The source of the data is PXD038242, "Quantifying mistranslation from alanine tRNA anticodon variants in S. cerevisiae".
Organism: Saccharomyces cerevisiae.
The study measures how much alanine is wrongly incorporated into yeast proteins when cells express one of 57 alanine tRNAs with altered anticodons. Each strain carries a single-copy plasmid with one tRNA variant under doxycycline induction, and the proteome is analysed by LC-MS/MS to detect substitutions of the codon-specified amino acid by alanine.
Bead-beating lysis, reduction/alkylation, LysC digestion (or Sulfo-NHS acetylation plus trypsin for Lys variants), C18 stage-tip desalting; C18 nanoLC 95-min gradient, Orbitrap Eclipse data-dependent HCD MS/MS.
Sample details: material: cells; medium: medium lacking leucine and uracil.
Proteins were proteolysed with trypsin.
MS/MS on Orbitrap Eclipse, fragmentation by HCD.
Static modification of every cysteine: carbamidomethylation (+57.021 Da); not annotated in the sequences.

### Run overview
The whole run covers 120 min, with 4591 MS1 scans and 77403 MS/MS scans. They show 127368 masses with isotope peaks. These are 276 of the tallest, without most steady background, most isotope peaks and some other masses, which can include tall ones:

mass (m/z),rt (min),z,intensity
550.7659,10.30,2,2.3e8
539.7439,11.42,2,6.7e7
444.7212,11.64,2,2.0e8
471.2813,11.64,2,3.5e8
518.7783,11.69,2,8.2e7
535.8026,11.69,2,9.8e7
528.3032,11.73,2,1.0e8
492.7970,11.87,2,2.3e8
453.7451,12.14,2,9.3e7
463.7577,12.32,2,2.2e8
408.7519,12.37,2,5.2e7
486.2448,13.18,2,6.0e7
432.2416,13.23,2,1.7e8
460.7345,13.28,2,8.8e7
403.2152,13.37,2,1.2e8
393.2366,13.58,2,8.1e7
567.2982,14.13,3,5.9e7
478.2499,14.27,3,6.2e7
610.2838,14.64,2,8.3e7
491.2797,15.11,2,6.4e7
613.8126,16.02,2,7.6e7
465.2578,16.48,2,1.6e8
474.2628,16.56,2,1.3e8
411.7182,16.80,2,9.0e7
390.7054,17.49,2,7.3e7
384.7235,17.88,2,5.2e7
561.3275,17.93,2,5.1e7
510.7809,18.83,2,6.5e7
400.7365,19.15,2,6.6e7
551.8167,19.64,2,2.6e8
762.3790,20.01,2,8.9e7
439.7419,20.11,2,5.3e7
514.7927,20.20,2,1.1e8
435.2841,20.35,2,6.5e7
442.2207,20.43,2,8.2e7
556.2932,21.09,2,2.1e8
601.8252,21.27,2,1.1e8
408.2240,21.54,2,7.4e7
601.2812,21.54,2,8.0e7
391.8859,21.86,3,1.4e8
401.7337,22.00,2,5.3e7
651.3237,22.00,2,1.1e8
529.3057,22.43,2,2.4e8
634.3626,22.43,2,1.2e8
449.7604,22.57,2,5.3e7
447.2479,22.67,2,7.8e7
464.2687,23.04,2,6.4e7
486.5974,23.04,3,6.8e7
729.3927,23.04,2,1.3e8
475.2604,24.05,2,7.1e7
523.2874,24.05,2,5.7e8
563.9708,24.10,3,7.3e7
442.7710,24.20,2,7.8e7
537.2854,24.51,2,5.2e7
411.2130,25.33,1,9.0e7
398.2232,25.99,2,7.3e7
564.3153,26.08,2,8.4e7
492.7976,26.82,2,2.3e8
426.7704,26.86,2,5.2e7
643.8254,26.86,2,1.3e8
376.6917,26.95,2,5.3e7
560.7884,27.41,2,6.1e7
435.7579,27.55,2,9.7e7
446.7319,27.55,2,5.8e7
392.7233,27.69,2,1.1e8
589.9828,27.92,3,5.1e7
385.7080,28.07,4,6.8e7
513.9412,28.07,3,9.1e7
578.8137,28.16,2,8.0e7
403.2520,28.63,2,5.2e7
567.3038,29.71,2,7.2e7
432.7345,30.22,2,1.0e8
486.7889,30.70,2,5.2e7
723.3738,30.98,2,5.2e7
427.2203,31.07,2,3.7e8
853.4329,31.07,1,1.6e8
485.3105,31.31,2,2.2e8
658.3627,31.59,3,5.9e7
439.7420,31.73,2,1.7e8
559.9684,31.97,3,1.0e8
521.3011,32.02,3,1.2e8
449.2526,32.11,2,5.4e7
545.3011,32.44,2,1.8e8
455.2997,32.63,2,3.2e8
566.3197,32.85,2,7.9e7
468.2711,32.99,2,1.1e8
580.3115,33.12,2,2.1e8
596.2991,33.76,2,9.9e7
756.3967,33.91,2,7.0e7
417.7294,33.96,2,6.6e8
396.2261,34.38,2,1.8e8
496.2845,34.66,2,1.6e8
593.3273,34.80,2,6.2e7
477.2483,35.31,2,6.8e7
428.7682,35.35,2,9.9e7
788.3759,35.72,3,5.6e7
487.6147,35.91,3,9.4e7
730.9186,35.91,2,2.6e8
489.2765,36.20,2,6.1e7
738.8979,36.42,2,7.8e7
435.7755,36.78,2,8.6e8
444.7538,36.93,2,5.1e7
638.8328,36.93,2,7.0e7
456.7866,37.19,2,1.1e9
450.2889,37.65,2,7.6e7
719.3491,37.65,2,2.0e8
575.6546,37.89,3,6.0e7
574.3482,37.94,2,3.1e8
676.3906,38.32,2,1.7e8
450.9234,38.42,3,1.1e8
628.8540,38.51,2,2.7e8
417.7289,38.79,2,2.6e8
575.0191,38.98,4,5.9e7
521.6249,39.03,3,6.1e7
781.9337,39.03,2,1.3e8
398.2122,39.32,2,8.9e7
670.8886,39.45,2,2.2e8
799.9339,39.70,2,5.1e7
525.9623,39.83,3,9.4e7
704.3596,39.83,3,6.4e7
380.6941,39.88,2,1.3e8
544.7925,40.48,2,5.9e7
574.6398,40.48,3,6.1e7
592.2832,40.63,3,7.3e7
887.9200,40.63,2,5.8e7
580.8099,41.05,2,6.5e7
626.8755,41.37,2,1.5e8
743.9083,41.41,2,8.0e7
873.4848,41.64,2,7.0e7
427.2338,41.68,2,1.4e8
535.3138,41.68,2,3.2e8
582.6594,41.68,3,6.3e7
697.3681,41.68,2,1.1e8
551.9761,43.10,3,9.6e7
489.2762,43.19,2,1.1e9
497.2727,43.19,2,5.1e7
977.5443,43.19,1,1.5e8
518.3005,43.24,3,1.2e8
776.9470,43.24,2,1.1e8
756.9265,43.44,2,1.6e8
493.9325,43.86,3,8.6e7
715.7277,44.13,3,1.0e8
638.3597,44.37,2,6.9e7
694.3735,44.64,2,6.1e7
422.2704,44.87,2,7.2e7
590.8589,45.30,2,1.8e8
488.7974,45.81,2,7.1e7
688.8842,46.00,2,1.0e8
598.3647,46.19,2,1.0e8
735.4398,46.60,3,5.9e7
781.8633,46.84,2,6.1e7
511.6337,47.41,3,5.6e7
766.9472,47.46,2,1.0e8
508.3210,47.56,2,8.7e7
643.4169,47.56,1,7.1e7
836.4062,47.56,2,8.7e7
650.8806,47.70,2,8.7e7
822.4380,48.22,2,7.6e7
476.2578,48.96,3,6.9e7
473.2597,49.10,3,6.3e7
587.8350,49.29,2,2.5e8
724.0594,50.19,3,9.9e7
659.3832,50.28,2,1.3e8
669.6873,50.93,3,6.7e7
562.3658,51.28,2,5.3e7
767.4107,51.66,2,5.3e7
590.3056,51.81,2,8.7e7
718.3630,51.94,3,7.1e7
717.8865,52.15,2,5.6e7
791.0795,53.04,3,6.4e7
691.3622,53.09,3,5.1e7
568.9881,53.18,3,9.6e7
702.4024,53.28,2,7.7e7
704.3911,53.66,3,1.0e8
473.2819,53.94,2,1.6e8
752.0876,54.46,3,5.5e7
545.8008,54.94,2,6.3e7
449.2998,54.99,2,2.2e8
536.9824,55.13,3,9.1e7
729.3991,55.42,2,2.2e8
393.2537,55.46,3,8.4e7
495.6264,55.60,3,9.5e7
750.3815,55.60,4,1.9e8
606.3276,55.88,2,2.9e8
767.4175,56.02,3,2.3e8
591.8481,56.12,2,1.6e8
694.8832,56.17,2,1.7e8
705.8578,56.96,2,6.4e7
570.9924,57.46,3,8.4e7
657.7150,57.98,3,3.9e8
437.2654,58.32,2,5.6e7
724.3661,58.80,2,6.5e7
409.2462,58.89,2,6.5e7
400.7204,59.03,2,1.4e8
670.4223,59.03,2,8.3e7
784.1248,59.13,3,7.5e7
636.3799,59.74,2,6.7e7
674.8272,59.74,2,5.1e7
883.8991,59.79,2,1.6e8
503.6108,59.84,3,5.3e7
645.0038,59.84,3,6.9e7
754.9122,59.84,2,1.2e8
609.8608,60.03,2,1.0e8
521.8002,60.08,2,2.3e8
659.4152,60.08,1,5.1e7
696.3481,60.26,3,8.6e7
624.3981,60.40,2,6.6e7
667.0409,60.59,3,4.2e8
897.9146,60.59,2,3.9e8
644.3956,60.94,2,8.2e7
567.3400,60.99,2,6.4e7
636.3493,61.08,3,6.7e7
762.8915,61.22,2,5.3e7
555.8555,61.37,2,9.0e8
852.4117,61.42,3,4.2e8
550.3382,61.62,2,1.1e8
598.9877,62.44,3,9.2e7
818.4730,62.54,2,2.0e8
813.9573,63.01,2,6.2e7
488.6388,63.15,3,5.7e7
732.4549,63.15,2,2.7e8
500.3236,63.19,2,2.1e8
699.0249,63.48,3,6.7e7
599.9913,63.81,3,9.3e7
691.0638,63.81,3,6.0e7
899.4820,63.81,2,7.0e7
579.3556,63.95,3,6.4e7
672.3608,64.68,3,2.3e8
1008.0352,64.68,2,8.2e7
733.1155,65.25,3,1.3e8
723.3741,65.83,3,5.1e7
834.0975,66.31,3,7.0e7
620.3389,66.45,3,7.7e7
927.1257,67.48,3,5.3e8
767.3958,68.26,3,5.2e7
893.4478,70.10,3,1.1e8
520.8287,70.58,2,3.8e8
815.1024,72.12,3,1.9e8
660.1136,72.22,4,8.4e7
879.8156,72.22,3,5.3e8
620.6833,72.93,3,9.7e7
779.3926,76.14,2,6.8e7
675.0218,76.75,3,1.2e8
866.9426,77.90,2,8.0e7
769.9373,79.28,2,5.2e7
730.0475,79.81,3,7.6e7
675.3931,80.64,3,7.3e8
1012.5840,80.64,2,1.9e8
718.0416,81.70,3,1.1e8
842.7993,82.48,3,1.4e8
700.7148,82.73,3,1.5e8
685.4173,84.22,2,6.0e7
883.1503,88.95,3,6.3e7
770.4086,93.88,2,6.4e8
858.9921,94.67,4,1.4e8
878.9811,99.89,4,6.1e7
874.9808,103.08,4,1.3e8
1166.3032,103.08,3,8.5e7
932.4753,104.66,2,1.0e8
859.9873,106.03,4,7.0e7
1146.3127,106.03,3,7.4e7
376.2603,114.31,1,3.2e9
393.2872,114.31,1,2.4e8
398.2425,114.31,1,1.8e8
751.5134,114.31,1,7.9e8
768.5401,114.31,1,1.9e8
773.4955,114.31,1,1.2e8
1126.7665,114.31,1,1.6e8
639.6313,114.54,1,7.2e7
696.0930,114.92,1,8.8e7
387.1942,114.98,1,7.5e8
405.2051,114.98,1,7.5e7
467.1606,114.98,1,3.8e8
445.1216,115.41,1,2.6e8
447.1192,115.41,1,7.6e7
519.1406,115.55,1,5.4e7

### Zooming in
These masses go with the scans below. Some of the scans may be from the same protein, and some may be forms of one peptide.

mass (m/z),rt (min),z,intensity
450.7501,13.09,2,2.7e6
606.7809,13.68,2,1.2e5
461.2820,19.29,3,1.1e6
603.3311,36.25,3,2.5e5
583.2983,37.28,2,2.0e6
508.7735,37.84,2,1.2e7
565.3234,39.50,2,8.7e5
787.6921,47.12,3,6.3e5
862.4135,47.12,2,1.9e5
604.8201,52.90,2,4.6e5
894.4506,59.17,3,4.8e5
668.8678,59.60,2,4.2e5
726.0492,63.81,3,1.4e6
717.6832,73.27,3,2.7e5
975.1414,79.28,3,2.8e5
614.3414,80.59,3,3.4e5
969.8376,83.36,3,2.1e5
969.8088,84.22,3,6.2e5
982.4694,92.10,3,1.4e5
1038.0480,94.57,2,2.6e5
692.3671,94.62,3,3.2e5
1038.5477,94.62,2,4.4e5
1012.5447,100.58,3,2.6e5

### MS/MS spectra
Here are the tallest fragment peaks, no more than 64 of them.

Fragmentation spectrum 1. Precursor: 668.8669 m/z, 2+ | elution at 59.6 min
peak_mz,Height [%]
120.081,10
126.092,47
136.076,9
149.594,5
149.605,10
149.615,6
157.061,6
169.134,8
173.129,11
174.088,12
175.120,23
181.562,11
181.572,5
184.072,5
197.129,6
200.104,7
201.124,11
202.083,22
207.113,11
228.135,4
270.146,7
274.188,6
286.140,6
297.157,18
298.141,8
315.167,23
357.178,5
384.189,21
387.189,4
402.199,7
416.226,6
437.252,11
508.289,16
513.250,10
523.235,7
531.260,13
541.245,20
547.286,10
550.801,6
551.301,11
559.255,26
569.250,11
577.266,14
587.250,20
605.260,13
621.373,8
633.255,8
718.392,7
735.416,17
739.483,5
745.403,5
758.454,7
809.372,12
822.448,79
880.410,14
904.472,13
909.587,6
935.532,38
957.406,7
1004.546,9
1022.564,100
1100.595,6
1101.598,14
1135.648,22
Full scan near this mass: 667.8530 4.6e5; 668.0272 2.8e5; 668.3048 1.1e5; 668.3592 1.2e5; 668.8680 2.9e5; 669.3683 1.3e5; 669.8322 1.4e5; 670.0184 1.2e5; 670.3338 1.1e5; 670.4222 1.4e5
Sequences that fit:
1. NSLSISNLAYVR, probability 99%
Protein: Exocyst complex component SEC10 (SEC10, Q06245)
Assigned peaks: [(136.076, "immonium Y"), (173.129, "internal SL-CO"), (174.088, "a2"), (175.120, "y1"), (184.072, "b2-H2O"), (201.124, "internal SL"), (202.083, "b2"), (228.135, "internal NL"), (274.188, "y2"), (297.157, "b3-H2O"), (298.141, "b3-NH3"), (315.167, "b3"), (384.189, "b4-H2O"), (402.199, "b4"), (437.252, "y3"), (508.289, "y4"), (621.373, "y5"), (718.392, "y6-NH3"), (735.416, "y6"), (822.448, "y7"), (935.532, "y8"), (1004.546, "y9-H2O"), (1022.564, "y9"), (1135.648, "y10")]

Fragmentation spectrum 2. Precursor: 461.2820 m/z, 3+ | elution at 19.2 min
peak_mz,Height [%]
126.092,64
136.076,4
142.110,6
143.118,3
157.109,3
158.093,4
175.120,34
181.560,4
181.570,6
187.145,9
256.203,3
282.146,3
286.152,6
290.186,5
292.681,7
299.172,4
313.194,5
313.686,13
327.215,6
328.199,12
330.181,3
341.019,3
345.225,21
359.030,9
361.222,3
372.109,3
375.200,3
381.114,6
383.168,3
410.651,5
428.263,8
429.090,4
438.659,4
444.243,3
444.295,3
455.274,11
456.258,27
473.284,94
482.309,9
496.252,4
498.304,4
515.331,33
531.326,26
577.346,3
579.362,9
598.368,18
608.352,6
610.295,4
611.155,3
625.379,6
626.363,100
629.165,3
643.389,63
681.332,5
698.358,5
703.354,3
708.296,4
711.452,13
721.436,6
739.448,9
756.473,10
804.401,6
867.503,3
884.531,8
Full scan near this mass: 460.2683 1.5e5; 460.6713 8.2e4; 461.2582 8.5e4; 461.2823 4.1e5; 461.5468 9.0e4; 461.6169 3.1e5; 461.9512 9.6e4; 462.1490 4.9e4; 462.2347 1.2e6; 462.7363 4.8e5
Sequences that fit:
1. APRISTIQAVK[Acetyl]R, probability 70%
Assigned peaks: [(126.092, "immonium K(ac)-NH3"), (143.118, "immonium K(ac)"), (157.109, "y1-H2O"), (158.093, "y1-NH3"), (175.120, "y1"), (299.172, "internal QAV"), (313.686, "b6++"), (327.215, "y2-H2O"), (328.199, "y2-NH3"), (345.225, "y2"), (361.222, "b7-H2O++"), (444.295, "y3"), (455.274, "p-H2O+++"), (498.304, "y4-NH3"), (515.331, "y4"), (598.368, "y10-H2O++"), (608.352, "b6-H2O"), (626.363, "b6"), (643.389, "y5"), (711.452, "a7"), (721.436, "b7-H2O"), (739.448, "b7"), (756.473, "y6"), (867.503, "b8")]

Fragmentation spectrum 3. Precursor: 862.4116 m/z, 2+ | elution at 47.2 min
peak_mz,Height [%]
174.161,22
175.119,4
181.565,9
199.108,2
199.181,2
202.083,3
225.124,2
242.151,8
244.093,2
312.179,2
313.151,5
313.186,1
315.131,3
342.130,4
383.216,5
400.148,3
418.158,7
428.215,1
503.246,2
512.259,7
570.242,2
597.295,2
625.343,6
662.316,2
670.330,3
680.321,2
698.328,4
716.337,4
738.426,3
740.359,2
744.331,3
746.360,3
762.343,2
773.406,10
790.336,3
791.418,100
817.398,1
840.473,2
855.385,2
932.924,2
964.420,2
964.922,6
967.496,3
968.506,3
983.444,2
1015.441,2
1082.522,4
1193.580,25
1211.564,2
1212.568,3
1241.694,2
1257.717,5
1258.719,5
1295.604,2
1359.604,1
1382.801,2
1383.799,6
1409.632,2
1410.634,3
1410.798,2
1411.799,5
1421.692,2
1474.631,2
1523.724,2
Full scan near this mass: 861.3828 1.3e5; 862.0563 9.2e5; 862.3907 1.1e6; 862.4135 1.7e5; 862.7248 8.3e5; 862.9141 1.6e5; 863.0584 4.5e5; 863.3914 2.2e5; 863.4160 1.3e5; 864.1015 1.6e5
Sequences that fit:
1. NSTDIPLQDATETYR, probability 99%
Protein: Mitochondrial distribution and morphology protein 10 (MDM10, P18409)
Assigned peaks: [(175.119, "y1"), (202.083, "b2"), (400.148, "b4-H2O"), (418.158, "b4"), (597.295, "y10++"), (740.359, "y6"), (855.385, "y7"), (983.444, "y8"), (1193.580, "y10"), (1421.692, "y12")]

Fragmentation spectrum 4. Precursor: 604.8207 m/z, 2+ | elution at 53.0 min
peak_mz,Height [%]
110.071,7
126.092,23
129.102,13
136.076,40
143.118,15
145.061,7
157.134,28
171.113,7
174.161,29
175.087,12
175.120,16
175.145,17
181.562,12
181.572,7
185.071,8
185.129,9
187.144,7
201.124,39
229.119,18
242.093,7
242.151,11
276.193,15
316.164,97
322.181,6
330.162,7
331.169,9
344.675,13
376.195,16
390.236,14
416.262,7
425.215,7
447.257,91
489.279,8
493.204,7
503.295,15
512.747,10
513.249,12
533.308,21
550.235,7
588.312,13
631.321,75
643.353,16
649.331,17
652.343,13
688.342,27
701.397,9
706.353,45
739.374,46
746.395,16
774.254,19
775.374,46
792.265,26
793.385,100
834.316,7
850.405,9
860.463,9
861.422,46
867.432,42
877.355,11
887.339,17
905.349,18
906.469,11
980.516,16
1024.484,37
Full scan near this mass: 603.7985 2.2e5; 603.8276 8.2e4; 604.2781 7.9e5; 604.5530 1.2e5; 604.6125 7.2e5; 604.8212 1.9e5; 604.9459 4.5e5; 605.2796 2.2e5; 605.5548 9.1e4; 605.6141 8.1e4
Sequences that fit:
1. DIIQSYISNR, probability 99%
Protein: Exocyst complex component SEC10 (SEC10, Q06245)
Assigned peaks: [(136.076, "immonium Y"), (175.120, "y1"), (201.124, "a2"), (229.119, "b2"), (376.195, "y3"), (425.215, "y7-H2O++"), (489.279, "y4"), (652.343, "y5"), (739.374, "y6"), (850.405, "y7-NH3"), (867.432, "y7"), (980.516, "y8")]

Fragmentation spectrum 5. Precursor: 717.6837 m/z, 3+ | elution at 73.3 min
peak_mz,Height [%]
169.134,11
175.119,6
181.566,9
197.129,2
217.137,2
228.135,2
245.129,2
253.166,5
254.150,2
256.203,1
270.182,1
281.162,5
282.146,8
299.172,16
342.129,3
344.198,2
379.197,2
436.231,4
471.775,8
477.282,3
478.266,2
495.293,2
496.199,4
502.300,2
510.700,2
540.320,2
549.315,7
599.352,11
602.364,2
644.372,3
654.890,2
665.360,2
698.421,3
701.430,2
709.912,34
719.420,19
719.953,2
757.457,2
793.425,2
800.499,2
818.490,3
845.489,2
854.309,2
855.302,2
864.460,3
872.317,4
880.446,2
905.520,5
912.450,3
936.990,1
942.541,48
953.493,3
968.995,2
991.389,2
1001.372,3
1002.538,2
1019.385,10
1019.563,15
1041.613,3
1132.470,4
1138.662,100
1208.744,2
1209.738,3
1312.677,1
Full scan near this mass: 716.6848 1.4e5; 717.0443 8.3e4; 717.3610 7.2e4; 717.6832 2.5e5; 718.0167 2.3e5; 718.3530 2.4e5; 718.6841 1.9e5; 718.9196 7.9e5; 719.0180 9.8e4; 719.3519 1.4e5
Sequences that fit:
1. EDFNHDNFINSVK[Acetyl]LNFR, probability 99%
Protein: Exocyst complex component SEC10 (SEC10, Q06245)
Assigned peaks: [(175.119, "y1"), (436.231, "y3"), (549.315, "y4"), (719.420, "y5"), (818.490, "y6"), (854.309, "b7-H2O"), (872.317, "b7"), (880.446, "y14++"), (905.520, "y7"), (991.389, "a8"), (1001.372, "b8-H2O"), (1002.538, "y8-NH3"), (1019.385, "b8"), (1019.563, "y8"), (1132.470, "b9")]

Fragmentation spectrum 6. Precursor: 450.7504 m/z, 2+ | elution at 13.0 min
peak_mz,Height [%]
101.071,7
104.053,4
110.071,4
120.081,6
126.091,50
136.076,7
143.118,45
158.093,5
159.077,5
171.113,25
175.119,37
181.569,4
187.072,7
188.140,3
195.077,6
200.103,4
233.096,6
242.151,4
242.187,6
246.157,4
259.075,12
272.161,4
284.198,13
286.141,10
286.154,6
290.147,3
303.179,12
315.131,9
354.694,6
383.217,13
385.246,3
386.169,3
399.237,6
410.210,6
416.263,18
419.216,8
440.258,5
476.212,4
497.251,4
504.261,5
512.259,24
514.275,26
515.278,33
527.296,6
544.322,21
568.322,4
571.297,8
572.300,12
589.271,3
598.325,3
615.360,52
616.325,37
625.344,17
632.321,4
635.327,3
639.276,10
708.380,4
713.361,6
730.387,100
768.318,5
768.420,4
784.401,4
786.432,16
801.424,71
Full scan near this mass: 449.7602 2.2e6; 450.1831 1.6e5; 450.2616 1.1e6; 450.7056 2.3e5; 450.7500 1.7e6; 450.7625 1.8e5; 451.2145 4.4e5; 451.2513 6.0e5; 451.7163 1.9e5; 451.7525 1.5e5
Sequences that fit:
1. VADAQIQR, probability 99%
Protein: Nucleoporin NUP2 (NUP2, P32499)
Assigned peaks: [(101.071, "immonium Q"), (143.118, "a2"), (158.093, "y1-NH3"), (159.077, "internal AD-CO"), (171.113, "b2"), (175.119, "y1"), (187.072, "internal AD"), (200.103, "internal AQ"), (242.151, "internal QI"), (286.141, "b3"), (286.154, "y2-NH3"), (303.179, "y2"), (315.131, "internal DAQ"), (386.169, "internal ADAQ"), (399.237, "y3-NH3"), (416.263, "y3"), (527.296, "y4-NH3"), (544.322, "y4"), (598.325, "b6"), (615.360, "y5"), (713.361, "y6-NH3"), (730.387, "y6"), (784.401, "y7-NH3"), (801.424, "y7")]

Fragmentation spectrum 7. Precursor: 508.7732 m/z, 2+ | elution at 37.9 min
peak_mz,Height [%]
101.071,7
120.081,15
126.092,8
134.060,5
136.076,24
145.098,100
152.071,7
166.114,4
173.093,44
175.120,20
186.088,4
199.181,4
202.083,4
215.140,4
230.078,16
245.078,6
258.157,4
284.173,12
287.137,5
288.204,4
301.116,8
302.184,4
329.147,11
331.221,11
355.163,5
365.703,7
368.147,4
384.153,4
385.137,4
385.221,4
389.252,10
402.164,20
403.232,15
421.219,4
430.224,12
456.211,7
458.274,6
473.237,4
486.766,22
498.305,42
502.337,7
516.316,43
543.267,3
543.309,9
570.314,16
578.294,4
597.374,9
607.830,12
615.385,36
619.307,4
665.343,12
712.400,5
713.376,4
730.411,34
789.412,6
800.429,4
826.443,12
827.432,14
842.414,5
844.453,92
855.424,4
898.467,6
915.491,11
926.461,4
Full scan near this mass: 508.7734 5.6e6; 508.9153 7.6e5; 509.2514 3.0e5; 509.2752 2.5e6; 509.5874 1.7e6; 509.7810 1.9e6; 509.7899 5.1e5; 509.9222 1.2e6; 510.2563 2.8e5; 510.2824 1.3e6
Sequences that fit: no peptide assigned

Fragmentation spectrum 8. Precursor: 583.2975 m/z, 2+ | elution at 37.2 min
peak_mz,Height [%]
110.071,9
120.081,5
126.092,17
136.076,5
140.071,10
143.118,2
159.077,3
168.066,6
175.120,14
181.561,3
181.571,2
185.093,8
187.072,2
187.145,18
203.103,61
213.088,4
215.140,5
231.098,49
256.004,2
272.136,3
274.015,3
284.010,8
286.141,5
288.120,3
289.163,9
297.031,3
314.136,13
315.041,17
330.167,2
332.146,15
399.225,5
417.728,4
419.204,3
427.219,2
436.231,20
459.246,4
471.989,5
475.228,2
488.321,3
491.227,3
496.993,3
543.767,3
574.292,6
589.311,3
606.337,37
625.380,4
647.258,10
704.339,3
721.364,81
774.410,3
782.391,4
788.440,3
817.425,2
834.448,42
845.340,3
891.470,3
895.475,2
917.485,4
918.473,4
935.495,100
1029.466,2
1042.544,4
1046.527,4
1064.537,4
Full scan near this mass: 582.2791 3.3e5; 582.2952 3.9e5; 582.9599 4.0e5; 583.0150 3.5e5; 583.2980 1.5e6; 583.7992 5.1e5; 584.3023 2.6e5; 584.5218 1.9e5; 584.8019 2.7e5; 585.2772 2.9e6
Sequences that fit:
1. TETLDK[Acetyl]FNR, probability 99%
Protein: ATP-dependent RNA helicase HCA4 (HCA4, P20448) (or a close relative)
Assigned peaks: [(120.081, "immonium F"), (126.092, "immonium K(ac)-NH3"), (143.118, "immonium K(ac)"), (175.120, "y1"), (187.145, "internal TL-CO"), (203.103, "a2"), (213.088, "b2-H2O"), (215.140, "internal TL"), (231.098, "b2"), (272.136, "y2-NH3"), (286.141, "internal DK[Acetyl]"), (289.163, "y2"), (314.136, "b3-H2O"), (330.167, "internal TLD"), (332.146, "b3"), (399.225, "internal LDK[Acetyl]"), (417.728, "y6++"), (419.204, "y3-NH3"), (427.219, "b4-H2O"), (436.231, "y3"), (459.246, "y7-H2O++"), (574.292, "p-H2O++"), (589.311, "y4-NH3"), (606.337, "y4"), (704.339, "y5-NH3"), (721.364, "y5"), (817.425, "y6-NH3"), (834.448, "y6"), (917.485, "y7-H2O"), (918.473, "y7-NH3"), (935.495, "y7"), (1046.527, "y8-H2O"), (1064.537, "y8")]

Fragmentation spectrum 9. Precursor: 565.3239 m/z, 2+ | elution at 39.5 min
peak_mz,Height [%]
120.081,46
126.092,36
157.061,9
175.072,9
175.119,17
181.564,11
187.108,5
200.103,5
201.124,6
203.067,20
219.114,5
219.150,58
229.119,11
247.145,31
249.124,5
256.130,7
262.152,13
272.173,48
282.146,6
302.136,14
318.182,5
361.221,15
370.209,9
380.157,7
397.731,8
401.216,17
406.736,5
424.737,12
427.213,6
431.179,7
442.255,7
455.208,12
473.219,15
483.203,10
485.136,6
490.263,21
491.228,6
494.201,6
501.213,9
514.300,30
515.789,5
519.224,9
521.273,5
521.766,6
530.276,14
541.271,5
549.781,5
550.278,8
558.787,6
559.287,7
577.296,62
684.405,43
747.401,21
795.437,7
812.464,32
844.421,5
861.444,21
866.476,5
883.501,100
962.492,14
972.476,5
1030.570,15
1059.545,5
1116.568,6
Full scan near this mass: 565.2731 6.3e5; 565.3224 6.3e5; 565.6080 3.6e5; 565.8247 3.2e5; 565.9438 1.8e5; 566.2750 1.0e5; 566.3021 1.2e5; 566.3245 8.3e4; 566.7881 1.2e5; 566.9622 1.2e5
Sequences that fit:
1. VFAQK[Acetyl]IEPR, probability 99%
Protein: Exocyst complex component SEC10 (SEC10, Q06245)
Assigned peaks: [(120.081, "immonium F"), (126.092, "immonium K(ac)-NH3"), (175.119, "y1"), (200.103, "internal AQ"), (219.114, "internal FA"), (219.150, "a2"), (247.145, "b2"), (272.173, "y2"), (318.182, "b3"), (370.209, "internal AQK[Acetyl]"), (397.731, "y6-H2O++"), (401.216, "y3"), (406.736, "y6++"), (442.255, "y7++"), (514.300, "y4"), (515.789, "y8++"), (684.405, "y5"), (795.437, "y6-NH3"), (812.464, "y6"), (866.476, "y7-NH3"), (883.501, "y7"), (1030.570, "y8")]

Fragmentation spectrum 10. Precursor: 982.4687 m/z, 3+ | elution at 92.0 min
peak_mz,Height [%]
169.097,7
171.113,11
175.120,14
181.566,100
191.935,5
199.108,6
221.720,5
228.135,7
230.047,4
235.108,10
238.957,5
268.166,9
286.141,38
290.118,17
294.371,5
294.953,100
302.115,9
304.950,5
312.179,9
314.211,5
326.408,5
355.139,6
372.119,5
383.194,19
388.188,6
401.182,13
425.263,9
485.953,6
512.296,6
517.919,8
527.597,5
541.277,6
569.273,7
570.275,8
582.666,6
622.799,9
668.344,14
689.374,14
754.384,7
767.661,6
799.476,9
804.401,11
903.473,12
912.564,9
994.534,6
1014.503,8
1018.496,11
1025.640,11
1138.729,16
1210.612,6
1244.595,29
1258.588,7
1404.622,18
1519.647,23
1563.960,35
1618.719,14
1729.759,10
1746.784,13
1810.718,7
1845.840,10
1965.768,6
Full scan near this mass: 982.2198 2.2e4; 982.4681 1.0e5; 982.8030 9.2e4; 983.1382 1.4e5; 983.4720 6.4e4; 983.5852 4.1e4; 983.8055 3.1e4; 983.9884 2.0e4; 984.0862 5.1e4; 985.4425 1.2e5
Sequences that fit:
1. GIDFPAVDWVVQVDCPEDVDTYIHR, probability 99%
Protein: ATP-dependent RNA helicase HCA4 (HCA4, P20448) (or a close relative)
Assigned peaks: [(171.113, "b2"), (175.120, "y1"), (268.166, "internal PAV"), (286.141, "b3"), (312.179, "y2"), (383.194, "internal PAVD"), (401.182, "internal VDW"), (425.263, "y3"), (569.273, "internal PAVDW"), (622.799, "y10++"), (668.344, "internal PAVDWV"), (689.374, "y5"), (804.401, "y6"), (903.473, "y7"), (1018.496, "y8"), (1244.595, "y10"), (1404.622, "y11"), (1519.647, "y12"), (1618.719, "y13"), (1729.759, "y14-NH3"), (1746.784, "y14"), (1845.840, "y15")]

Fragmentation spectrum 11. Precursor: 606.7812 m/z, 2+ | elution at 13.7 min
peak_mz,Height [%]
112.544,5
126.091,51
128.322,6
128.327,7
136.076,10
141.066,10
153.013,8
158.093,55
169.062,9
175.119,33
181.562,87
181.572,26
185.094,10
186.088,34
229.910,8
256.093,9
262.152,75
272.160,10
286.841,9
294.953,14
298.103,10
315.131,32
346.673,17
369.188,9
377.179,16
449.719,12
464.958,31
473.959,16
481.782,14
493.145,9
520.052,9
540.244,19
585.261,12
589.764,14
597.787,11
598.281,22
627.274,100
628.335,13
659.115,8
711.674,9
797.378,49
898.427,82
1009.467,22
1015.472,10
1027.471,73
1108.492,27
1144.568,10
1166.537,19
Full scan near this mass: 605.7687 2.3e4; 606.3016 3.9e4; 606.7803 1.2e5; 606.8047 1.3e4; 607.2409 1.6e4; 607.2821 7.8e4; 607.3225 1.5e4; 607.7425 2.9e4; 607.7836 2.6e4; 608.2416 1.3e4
Sequences that fit:
1. NAETK[Acetyl]SYDSR, probability 99%
Protein: Nucleoporin NUP2 (NUP2, P32499)
Assigned peaks: [(126.091, "immonium K(ac)-NH3"), (136.076, "immonium Y"), (158.093, "a2"), (169.062, "b2-NH3"), (175.119, "y1"), (186.088, "b2"), (262.152, "y2"), (272.160, "internal TK[Acetyl]"), (298.103, "b3-NH3"), (315.131, "b3"), (377.179, "y3"), (449.719, "y7++"), (540.244, "y4"), (627.274, "y5"), (797.378, "y6"), (898.427, "y7"), (1009.467, "y8-H2O"), (1027.471, "y8")]

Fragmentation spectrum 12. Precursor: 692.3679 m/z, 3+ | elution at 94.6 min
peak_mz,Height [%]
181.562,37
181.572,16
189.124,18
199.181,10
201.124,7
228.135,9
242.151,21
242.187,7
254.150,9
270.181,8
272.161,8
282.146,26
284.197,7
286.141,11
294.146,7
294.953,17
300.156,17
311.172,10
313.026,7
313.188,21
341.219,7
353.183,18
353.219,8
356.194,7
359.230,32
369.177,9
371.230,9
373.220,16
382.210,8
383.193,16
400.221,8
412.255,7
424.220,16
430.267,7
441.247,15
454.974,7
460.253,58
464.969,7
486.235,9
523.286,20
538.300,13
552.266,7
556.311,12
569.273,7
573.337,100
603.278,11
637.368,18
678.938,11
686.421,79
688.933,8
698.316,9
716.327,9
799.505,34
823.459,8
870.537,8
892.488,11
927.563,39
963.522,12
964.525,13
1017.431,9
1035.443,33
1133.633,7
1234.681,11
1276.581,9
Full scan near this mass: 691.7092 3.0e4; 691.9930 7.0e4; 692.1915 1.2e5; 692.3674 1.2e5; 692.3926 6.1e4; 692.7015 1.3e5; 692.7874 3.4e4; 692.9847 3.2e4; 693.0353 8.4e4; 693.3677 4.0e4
Sequences that fit:
1. EK[Acetyl]WTEFDGLGALIISPTR, probability 90%
2. [Acetyl]-EKWTEFDGLGALIISPTR, probability 10%
These differ only in where the modification sits.
Protein: ATP-dependent RNA helicase HCA4 (HCA4, P20448) (or a close relative)
Assigned peaks for the first candidate: [(201.124, "internal IS"), (228.135, "internal GLG"), (242.151, "internal LGA"), (272.161, "a2"), (282.146, "b2-H2O"), (286.141, "internal DGL"), (294.146, "b4++"), (300.156, "b2"), (356.194, "y3-NH3"), (373.220, "y3"), (460.253, "y4"), (486.235, "b3"), (556.311, "y5-NH3"), (569.273, "b4-H2O"), (573.337, "y5"), (603.278, "b10++"), (686.421, "y6"), (698.316, "b5-H2O"), (716.327, "b5"), (799.505, "y7"), (870.537, "y8"), (927.563, "y9"), (964.525, "y17-H2O++"), (1017.431, "b8-H2O"), (1035.443, "b8"), (1276.581, "b11")]

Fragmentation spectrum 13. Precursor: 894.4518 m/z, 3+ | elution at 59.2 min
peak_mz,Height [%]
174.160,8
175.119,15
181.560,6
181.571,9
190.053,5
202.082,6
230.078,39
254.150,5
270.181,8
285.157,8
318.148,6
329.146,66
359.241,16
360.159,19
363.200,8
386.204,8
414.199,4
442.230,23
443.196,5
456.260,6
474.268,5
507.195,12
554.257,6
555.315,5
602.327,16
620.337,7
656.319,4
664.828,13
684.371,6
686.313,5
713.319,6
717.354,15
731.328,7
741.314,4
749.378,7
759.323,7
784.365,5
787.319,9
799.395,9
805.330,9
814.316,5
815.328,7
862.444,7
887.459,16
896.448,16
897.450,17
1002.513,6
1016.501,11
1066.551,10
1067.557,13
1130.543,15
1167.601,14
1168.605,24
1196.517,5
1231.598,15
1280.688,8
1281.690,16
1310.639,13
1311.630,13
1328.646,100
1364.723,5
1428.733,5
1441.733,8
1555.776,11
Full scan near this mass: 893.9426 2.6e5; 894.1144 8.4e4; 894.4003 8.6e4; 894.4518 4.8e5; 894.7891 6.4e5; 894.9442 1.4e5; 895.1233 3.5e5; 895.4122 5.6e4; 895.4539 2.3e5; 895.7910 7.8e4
Sequences that fit:
1. NDVLIDANTK[Acetyl]NLPTNEK[Acetyl]DQDAIR, probability 90%
Protein: Exocyst complex component SEC10 (SEC10, Q06245)
Assigned peaks: [(175.119, "y1"), (202.082, "a2"), (230.078, "b2"), (285.157, "internal K[Acetyl]N"), (329.146, "b3"), (359.241, "y3"), (386.204, "internal NTK[Acetyl]"), (414.199, "internal NEK[Acetyl]"), (442.230, "b4"), (456.260, "y4-H2O"), (474.268, "y4"), (555.315, "b5"), (602.327, "y5"), (656.319, "y11-NH3++"), (664.828, "y11++"), (717.354, "y6"), (887.459, "y7"), (1016.501, "y8"), (1130.543, "y9"), (1231.598, "y10"), (1310.639, "y11-H2O"), (1311.630, "y11-NH3"), (1328.646, "y11"), (1441.733, "y12"), (1555.776, "y13")]

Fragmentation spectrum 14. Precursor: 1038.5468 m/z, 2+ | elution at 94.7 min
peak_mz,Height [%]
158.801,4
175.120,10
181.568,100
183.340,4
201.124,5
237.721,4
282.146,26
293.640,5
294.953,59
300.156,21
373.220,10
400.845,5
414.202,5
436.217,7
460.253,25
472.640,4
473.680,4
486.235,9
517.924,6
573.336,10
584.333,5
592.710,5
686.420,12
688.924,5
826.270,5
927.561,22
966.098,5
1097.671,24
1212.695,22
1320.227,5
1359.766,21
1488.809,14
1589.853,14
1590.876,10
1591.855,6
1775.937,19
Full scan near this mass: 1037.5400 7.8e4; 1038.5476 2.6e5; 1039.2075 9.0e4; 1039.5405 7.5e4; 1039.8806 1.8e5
Sequences that fit:
1. EK[Acetyl]WTEFDGLGALIISPTR selected as M+1, probability 98%
Protein: ATP-dependent RNA helicase HCA4 (HCA4, P20448) (or a close relative)
Assigned peaks: [(175.120, "y1"), (201.124, "internal IS"), (282.146, "b2-H2O"), (300.156, "b2"), (373.220, "y3"), (460.253, "y4"), (486.235, "b3"), (573.336, "y5"), (686.420, "y6"), (927.561, "y9"), (1097.671, "y11"), (1212.695, "y12"), (1359.766, "y13"), (1488.809, "y14"), (1589.853, "y15"), (1775.937, "y16")]

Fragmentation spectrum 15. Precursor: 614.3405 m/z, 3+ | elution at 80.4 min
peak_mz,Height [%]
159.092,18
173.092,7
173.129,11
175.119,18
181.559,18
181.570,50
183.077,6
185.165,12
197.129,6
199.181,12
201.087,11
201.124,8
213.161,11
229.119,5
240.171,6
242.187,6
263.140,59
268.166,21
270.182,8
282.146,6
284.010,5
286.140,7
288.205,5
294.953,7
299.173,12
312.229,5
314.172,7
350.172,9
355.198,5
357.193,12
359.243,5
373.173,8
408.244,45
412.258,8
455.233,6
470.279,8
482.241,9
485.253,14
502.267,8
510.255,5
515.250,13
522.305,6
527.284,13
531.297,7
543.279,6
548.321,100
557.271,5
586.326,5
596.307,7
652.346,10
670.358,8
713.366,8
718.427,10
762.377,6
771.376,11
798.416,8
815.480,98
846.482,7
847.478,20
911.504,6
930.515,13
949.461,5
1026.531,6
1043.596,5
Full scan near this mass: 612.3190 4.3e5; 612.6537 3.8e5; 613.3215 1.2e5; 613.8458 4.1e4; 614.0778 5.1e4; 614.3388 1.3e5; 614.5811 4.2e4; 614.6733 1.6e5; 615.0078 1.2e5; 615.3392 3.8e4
Sequences that fit:
1. EAIWK[Acetyl]QLDPK[Acetyl]PYIR, probability 90%
Protein: Exocyst complex component SEC10 (SEC10, Q06245)
Assigned peaks: [(159.092, "immonium W"), (173.092, "a2"), (175.119, "y1"), (183.077, "b2-H2O"), (201.087, "b2"), (201.124, "internal LD-CO"), (229.119, "internal LD"), (240.171, "internal PK[Acetyl]-CO"), (268.166, "internal PK[Acetyl]"), (288.205, "y2"), (299.173, "internal K[Acetyl]Q"), (314.172, "b3"), (357.193, "internal WK[Acetyl]"), (408.244, "y6++"), (412.258, "internal K[Acetyl]QL"), (470.279, "internal IWK[Acetyl]"), (482.241, "b4-H2O"), (485.253, "internal WK[Acetyl]Q"), (522.305, "y8++"), (527.284, "internal K[Acetyl]QLD"), (531.297, "y4-NH3"), (548.321, "y4"), (586.326, "y9++"), (652.346, "b5-H2O"), (670.358, "b5"), (718.427, "y5"), (798.416, "b6"), (815.480, "y6"), (847.478, "y13-H2O++"), (911.504, "b7"), (930.515, "y7"), (1026.531, "b8"), (1043.596, "y8")]

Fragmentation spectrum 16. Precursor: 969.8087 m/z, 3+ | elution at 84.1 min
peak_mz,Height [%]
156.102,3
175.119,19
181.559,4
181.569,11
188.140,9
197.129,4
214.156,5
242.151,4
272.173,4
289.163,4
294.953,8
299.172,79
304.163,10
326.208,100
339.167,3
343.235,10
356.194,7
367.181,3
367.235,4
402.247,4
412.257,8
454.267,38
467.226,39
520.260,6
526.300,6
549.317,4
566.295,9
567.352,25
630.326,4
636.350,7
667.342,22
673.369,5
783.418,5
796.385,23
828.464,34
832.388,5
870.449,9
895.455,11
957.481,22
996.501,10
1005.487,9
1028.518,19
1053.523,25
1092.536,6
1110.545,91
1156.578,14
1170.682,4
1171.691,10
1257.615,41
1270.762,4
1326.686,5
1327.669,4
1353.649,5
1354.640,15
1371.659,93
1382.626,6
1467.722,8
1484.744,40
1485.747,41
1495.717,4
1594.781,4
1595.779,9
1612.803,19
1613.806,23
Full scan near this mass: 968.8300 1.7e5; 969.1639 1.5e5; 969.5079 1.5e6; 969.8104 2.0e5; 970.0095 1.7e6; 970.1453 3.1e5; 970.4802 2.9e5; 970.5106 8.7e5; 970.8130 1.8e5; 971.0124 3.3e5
Sequences that fit: not identified

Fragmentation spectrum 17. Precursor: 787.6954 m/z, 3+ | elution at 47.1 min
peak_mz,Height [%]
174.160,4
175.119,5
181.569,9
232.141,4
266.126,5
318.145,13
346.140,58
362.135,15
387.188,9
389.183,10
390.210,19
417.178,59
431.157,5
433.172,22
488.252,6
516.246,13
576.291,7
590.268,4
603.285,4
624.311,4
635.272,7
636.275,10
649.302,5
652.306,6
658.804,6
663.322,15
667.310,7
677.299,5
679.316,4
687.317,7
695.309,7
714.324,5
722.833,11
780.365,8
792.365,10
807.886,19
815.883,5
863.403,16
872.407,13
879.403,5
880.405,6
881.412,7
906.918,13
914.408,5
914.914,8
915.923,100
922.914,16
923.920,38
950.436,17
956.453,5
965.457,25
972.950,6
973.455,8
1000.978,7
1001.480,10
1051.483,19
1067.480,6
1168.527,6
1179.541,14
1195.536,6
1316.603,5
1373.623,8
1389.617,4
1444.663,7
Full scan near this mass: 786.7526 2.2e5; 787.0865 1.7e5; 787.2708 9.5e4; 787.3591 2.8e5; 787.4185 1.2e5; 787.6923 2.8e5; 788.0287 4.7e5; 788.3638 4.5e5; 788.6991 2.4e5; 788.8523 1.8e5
Sequences that fit: none found

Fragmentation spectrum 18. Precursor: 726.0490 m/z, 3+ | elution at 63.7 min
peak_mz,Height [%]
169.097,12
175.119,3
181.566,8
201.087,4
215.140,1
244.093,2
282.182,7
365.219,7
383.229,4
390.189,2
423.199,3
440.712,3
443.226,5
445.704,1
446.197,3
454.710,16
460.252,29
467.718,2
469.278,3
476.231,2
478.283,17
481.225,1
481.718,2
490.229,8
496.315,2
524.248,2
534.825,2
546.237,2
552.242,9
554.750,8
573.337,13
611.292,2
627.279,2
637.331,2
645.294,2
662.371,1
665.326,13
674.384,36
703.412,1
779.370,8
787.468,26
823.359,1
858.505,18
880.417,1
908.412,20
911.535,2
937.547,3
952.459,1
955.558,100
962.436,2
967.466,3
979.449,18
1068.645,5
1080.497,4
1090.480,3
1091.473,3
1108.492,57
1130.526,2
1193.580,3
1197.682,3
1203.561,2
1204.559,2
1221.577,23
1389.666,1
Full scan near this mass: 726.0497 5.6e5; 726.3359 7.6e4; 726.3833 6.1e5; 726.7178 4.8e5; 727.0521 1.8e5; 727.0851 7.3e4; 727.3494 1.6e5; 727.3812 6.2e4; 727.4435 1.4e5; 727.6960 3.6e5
Sequences that fit:
1. K[Acetyl]DHEINEAELPALTLPTSR, probability 85%
2. [Acetyl]-KDHEINEAELPALTLPTSR, probability 10%
These differ only in where the modification sits.
Protein: ATP-dependent RNA helicase HCA4 (HCA4, P20448) (or a close relative)
Assigned peaks for the first candidate: [(169.097, "internal PA"), (175.119, "y1"), (201.087, "internal EA"), (215.140, "internal LT"), (244.093, "internal NE"), (282.182, "internal LPA"), (383.229, "internal PALT"), (390.189, "b6++"), (423.199, "b3"), (443.226, "y4-NH3"), (445.704, "b7-H2O++"), (446.197, "b7-NH3++"), (454.710, "b7++"), (460.252, "y4"), (469.278, "y9-H2O++"), (478.283, "y9++"), (481.225, "b8-H2O++"), (481.718, "b8-NH3++"), (490.229, "b8++"), (496.315, "internal PALTL"), (524.248, "a4"), (534.825, "y10++"), (546.237, "b9-NH3++"), (552.242, "b4"), (554.750, "b9++"), (573.337, "y5"), (611.292, "b10++"), (637.331, "a5"), (665.326, "b5"), (674.384, "y6"), (779.370, "b6"), (787.468, "y7"), (858.505, "y8"), (880.417, "a7"), (908.412, "b7"), (937.547, "y9-H2O"), (955.558, "y9"), (979.449, "b8"), (1068.645, "y10"), (1080.497, "a9"), (1090.480, "b9-H2O"), (1091.473, "b9-NH3"), (1108.492, "b9"), (1193.580, "a10"), (1197.682, "y11"), (1203.561, "b10-H2O"), (1204.559, "b10-NH3"), (1221.577, "b10"), (1389.666, "b12")]

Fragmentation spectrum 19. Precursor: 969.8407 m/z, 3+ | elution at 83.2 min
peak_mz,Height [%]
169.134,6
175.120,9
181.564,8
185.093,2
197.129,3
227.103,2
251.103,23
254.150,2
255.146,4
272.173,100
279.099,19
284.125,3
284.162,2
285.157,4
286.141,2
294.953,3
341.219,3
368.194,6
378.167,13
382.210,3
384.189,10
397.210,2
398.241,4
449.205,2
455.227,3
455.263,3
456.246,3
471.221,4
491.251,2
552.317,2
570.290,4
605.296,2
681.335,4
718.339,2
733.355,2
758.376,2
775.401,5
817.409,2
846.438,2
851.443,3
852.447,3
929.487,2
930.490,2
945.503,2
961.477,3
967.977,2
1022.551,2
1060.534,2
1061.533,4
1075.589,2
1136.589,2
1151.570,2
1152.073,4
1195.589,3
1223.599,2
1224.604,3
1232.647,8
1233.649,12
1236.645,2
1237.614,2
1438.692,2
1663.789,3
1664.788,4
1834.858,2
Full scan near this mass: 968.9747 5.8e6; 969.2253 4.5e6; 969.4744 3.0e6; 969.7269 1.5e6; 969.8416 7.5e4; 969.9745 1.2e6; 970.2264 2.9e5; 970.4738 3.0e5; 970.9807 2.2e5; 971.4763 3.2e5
Sequences that fit:
1. ILQHLDQAVGLNTSN[Deamidated]LQMLVLDEADR, probability 35%
2. ILQHLDQAVGLN[Deamidated]TSNLQMLVLDEADR, probability 25%
3. ILQHLDQAVGLNTSNLQMLVLDEADR selected as M+1, probability 20%
4. ILQHLDQAVGLNTSNLQ[Deamidated]MLVLDEADR, probability 10%
Either deamidation, or the instrument picked a heavier isotope.
Protein: ATP-dependent RNA helicase HCA4 (HCA4, P20448) (or a close relative)
Assigned peaks for the first candidate: [(175.120, "y1"), (718.339, "y6"), (817.409, "y7"), (851.443, "b16-NH3++"), (930.490, "y8"), (1061.533, "y9"), (1075.589, "b10"), (1152.073, "y21++")]

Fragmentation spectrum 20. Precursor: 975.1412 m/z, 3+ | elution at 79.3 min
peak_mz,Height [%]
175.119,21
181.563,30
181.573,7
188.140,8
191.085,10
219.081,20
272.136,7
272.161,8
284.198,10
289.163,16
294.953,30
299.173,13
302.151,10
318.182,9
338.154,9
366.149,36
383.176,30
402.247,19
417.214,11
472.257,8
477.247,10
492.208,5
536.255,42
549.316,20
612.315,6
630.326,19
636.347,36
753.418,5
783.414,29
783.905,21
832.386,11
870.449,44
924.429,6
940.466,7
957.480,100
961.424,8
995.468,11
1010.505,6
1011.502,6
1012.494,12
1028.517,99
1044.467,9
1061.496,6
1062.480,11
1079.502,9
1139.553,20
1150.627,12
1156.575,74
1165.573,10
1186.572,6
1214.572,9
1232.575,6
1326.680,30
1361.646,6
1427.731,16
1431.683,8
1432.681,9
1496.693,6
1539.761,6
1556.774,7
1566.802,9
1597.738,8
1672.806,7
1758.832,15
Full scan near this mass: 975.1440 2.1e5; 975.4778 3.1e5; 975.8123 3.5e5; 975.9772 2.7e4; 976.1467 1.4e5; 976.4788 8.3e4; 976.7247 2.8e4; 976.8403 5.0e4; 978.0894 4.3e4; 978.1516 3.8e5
Sequences that fit:
1. M[Oxidation]AFK[Acetyl]PFGSAK[Acetyl]SDETK[Acetyl]QASSFSFLNR, probability 90%
Protein: Nucleoporin NUP2 (NUP2, P32499)
Assigned peaks: [(175.119, "y1"), (191.085, "a2"), (219.081, "b2"), (272.136, "y2-NH3"), (272.161, "internal TK[Acetyl]"), (289.163, "y2"), (299.173, "internal K[Acetyl]Q"), (302.151, "b3-CH4SO"), (318.182, "internal FK[Acetyl]"), (338.154, "a3"), (366.149, "b3"), (402.247, "y3"), (472.257, "b4-CH4SO"), (536.255, "b4"), (549.316, "y4"), (630.326, "internal PFGSAK[Acetyl]"), (636.347, "y5"), (783.414, "y6"), (870.449, "y7"), (924.429, "b8"), (957.480, "y8"), (995.468, "b9"), (1010.505, "y9-H2O"), (1011.502, "y9-H2O M+1"), (1028.517, "y9"), (1062.480, "b19-NH3++"), (1139.553, "y10-NH3"), (1156.575, "y10"), (1165.573, "b10"), (1326.680, "y11"), (1427.731, "y12"), (1432.681, "b13-CH4SO"), (1539.761, "y13-NH3"), (1556.774, "y13"), (1597.738, "b14"), (1758.832, "y15")]

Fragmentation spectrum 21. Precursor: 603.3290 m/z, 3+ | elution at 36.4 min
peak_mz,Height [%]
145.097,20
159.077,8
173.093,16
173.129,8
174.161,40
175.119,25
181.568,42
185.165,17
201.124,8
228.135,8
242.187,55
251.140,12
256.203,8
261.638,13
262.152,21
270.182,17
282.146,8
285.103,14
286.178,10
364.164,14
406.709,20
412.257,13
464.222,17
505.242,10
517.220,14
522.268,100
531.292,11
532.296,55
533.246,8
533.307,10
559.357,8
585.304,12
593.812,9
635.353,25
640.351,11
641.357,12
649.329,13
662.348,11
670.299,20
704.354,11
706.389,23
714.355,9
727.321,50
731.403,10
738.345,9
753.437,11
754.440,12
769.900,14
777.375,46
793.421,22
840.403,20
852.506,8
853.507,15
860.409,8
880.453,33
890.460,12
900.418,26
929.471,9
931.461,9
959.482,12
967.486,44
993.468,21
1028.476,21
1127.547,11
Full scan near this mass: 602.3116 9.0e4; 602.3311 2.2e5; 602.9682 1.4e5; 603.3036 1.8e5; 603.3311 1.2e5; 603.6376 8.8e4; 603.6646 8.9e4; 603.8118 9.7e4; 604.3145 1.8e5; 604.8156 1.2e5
Sequences that fit:
1. K[Acetyl]VLQK[Acetyl]VQGESHIDSR, probability 90%
Protein: Regulatory protein SIR4 (SIR4, P11978)
Assigned peaks: [(175.119, "y1"), (242.187, "a2"), (262.152, "y2"), (270.182, "b2"), (649.329, "y11++"), (704.354, "y12-H2O++"), (714.355, "y6"), (769.900, "y13++"), (900.418, "y8"), (1028.476, "y9"), (1127.547, "y10")]

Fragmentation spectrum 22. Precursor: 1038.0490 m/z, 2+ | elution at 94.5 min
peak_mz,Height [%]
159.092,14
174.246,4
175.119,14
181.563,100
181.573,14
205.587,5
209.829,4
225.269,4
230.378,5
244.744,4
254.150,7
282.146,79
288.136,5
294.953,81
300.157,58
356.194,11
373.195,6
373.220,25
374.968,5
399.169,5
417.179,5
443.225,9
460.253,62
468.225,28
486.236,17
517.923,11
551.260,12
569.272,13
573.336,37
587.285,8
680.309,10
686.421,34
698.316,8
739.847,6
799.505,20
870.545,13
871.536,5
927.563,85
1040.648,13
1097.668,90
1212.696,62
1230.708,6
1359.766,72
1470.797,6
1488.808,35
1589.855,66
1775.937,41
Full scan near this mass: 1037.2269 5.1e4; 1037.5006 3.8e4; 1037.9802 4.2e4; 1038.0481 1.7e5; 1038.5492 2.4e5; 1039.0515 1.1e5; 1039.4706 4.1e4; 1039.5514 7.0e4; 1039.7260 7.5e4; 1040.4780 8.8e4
Same neutral mass as scan 12, in a different charge state and at about the same time. The peaks in common include scan 12's b3, y3, y4, y5, y6, y7, y8 and y9.
Sequences that fit:
1. EK[Acetyl]WTEFDGLGALIISPTR, probability 95%
Protein: ATP-dependent RNA helicase HCA4 (HCA4, P20448) (or a close relative)
Assigned peaks: [(159.092, "immonium W"), (175.119, "y1"), (282.146, "b2-H2O"), (288.136, "internal WT"), (300.157, "b2"), (356.194, "y3-NH3"), (373.220, "y3"), (399.169, "internal WTE-H2O"), (417.179, "internal WTE"), (443.225, "y4-NH3"), (460.253, "y4"), (468.225, "b3-H2O"), (486.236, "b3"), (569.272, "b4-H2O"), (573.336, "y5"), (587.285, "b4"), (686.421, "y6"), (698.316, "b5-H2O"), (799.505, "y7"), (870.545, "y8"), (927.563, "y9"), (1040.648, "y10"), (1097.668, "y11"), (1212.696, "y12"), (1359.766, "y13"), (1470.797, "y14-H2O"), (1488.808, "y14"), (1589.855, "y15"), (1775.937, "y16")]

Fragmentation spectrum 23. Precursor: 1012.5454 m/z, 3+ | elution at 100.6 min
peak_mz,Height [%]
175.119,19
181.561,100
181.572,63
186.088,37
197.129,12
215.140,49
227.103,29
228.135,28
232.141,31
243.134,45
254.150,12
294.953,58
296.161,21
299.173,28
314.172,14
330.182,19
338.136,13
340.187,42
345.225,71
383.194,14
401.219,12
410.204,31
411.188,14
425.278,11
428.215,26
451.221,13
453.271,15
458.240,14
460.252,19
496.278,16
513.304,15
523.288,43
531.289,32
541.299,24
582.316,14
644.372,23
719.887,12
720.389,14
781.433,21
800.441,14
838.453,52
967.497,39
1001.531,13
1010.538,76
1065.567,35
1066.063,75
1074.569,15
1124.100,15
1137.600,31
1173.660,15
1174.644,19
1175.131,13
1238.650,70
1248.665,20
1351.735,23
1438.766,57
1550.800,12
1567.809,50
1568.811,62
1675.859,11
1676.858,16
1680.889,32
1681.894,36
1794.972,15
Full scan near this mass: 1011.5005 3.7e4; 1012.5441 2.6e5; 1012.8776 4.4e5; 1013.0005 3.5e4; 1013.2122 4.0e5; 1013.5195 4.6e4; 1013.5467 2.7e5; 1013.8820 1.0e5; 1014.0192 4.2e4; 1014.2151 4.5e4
Sequences that fit:
1. ELANLFTVQPELLESLTK[Acetyl]EGHLADIGR, probability 99%
Protein: Exocyst complex component SEC10 (SEC10, Q06245)
Assigned peaks: [(175.119, "y1"), (186.088, "internal AN"), (215.140, "a2"), (227.103, "internal PE"), (228.135, "internal NL"), (232.141, "y2"), (243.134, "b2"), (296.161, "b3-H2O"), (299.173, "internal LAN"), (314.172, "b3"), (340.187, "internal PEL"), (345.225, "y3"), (410.204, "b4-H2O"), (411.188, "b4-NH3"), (428.215, "b4"), (453.271, "internal PELL"), (460.252, "y4"), (513.304, "a5"), (523.288, "b5-H2O"), (531.289, "y5"), (541.299, "b5"), (582.316, "internal PELLE"), (644.372, "y6"), (719.887, "y13++"), (720.389, "y13++ M+1"), (781.433, "y7"), (838.453, "y8"), (967.497, "y9"), (1001.531, "y18-H2O++"), (1010.538, "y18++"), (1065.567, "y19-H2O++"), (1066.063, "y19-NH3++"), (1074.569, "y19++"), (1124.100, "y20++"), (1137.600, "y10"), (1238.650, "y11"), (1351.735, "y12"), (1438.766, "y13"), (1567.809, "y14"), (1568.811, "y14 M+1"), (1680.889, "y15"), (1681.894, "y15 M+1")]

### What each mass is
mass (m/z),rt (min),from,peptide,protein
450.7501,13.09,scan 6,VADAQIQR,NUP2
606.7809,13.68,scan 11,NAETK[Acetyl]SYDSR,NUP2
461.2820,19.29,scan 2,APRISTIQAVK[Acetyl]R (uncertain),-
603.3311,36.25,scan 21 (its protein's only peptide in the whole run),K[Acetyl]VLQK[Acetyl]VQGESHIDSR,SIR4 (rests on one peptide)
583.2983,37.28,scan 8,TETLDK[Acetyl]FNR,HCA4 (or a close relative)
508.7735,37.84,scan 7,unassigned,-
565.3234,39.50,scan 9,VFAQK[Acetyl]IEPR,SEC10
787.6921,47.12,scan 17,unassigned,-
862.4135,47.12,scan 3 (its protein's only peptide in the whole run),NSTDIPLQDATETYR,MDM10 (rests on one peptide)
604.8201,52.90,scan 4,DIIQSYISNR,SEC10
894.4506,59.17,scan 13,NDVLIDANTK[Acetyl]NLPTNEK[Acetyl]DQDAIR,SEC10
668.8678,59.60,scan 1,NSLSISNLAYVR,SEC10
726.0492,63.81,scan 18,K[Acetyl]DHEINEAELPALTLPTSR (site uncertain),HCA4 (or a close relative)
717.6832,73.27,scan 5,EDFNHDNFINSVK[Acetyl]LNFR,SEC10
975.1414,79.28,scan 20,M[Oxidation]AFK[Acetyl]PFGSAK[Acetyl]SDETK[Acetyl]QASSFSFLNR,NUP2
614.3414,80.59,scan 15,EAIWK[Acetyl]QLDPK[Acetyl]PYIR,SEC10
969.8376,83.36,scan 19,ILQHLDQAVGLNTSN[Deamidated]LQMLVLDEADR (uncertain),HCA4 (or a close relative)
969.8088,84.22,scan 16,unassigned,-
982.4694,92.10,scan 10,GIDFPAVDWVVQVDCPEDVDTYIHR,HCA4 (or a close relative)
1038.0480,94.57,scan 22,EK[Acetyl]WTEFDGLGALIISPTR,HCA4 (or a close relative)
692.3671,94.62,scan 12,EK[Acetyl]WTEFDGLGALIISPTR (site uncertain),HCA4 (or a close relative)
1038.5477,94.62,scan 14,EK[Acetyl]WTEFDGLGALIISPTR selected as M+1,HCA4 (or a close relative)
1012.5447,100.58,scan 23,ELANLFTVQPELLESLTK[Acetyl]EGHLADIGR,SEC10

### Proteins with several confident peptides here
- Scans 1, 4, 5, 9, 13, 15 and 23: 7 peptides of Exocyst complex component SEC10 (SEC10, Q06245). These scans cover residues 39-75, 355-363, 370-381 and 818-871 of its 871 residues.
- Scans 6, 11 and 20: 3 peptides of Nucleoporin NUP2 (NUP2, P32499). These scans cover residues 5-12, 48-72 and 620-629 of its 720 residues.
- Scans 8, 10, 12, 14, 18, 19 and 22: 5 peptides of ATP-dependent RNA helicase HCA4 (HCA4, P20448). These scans cover residues 106-123, 173-198, 333-341, 356-380 and 572-590 of its 770 residues. Each could also come from a close relative.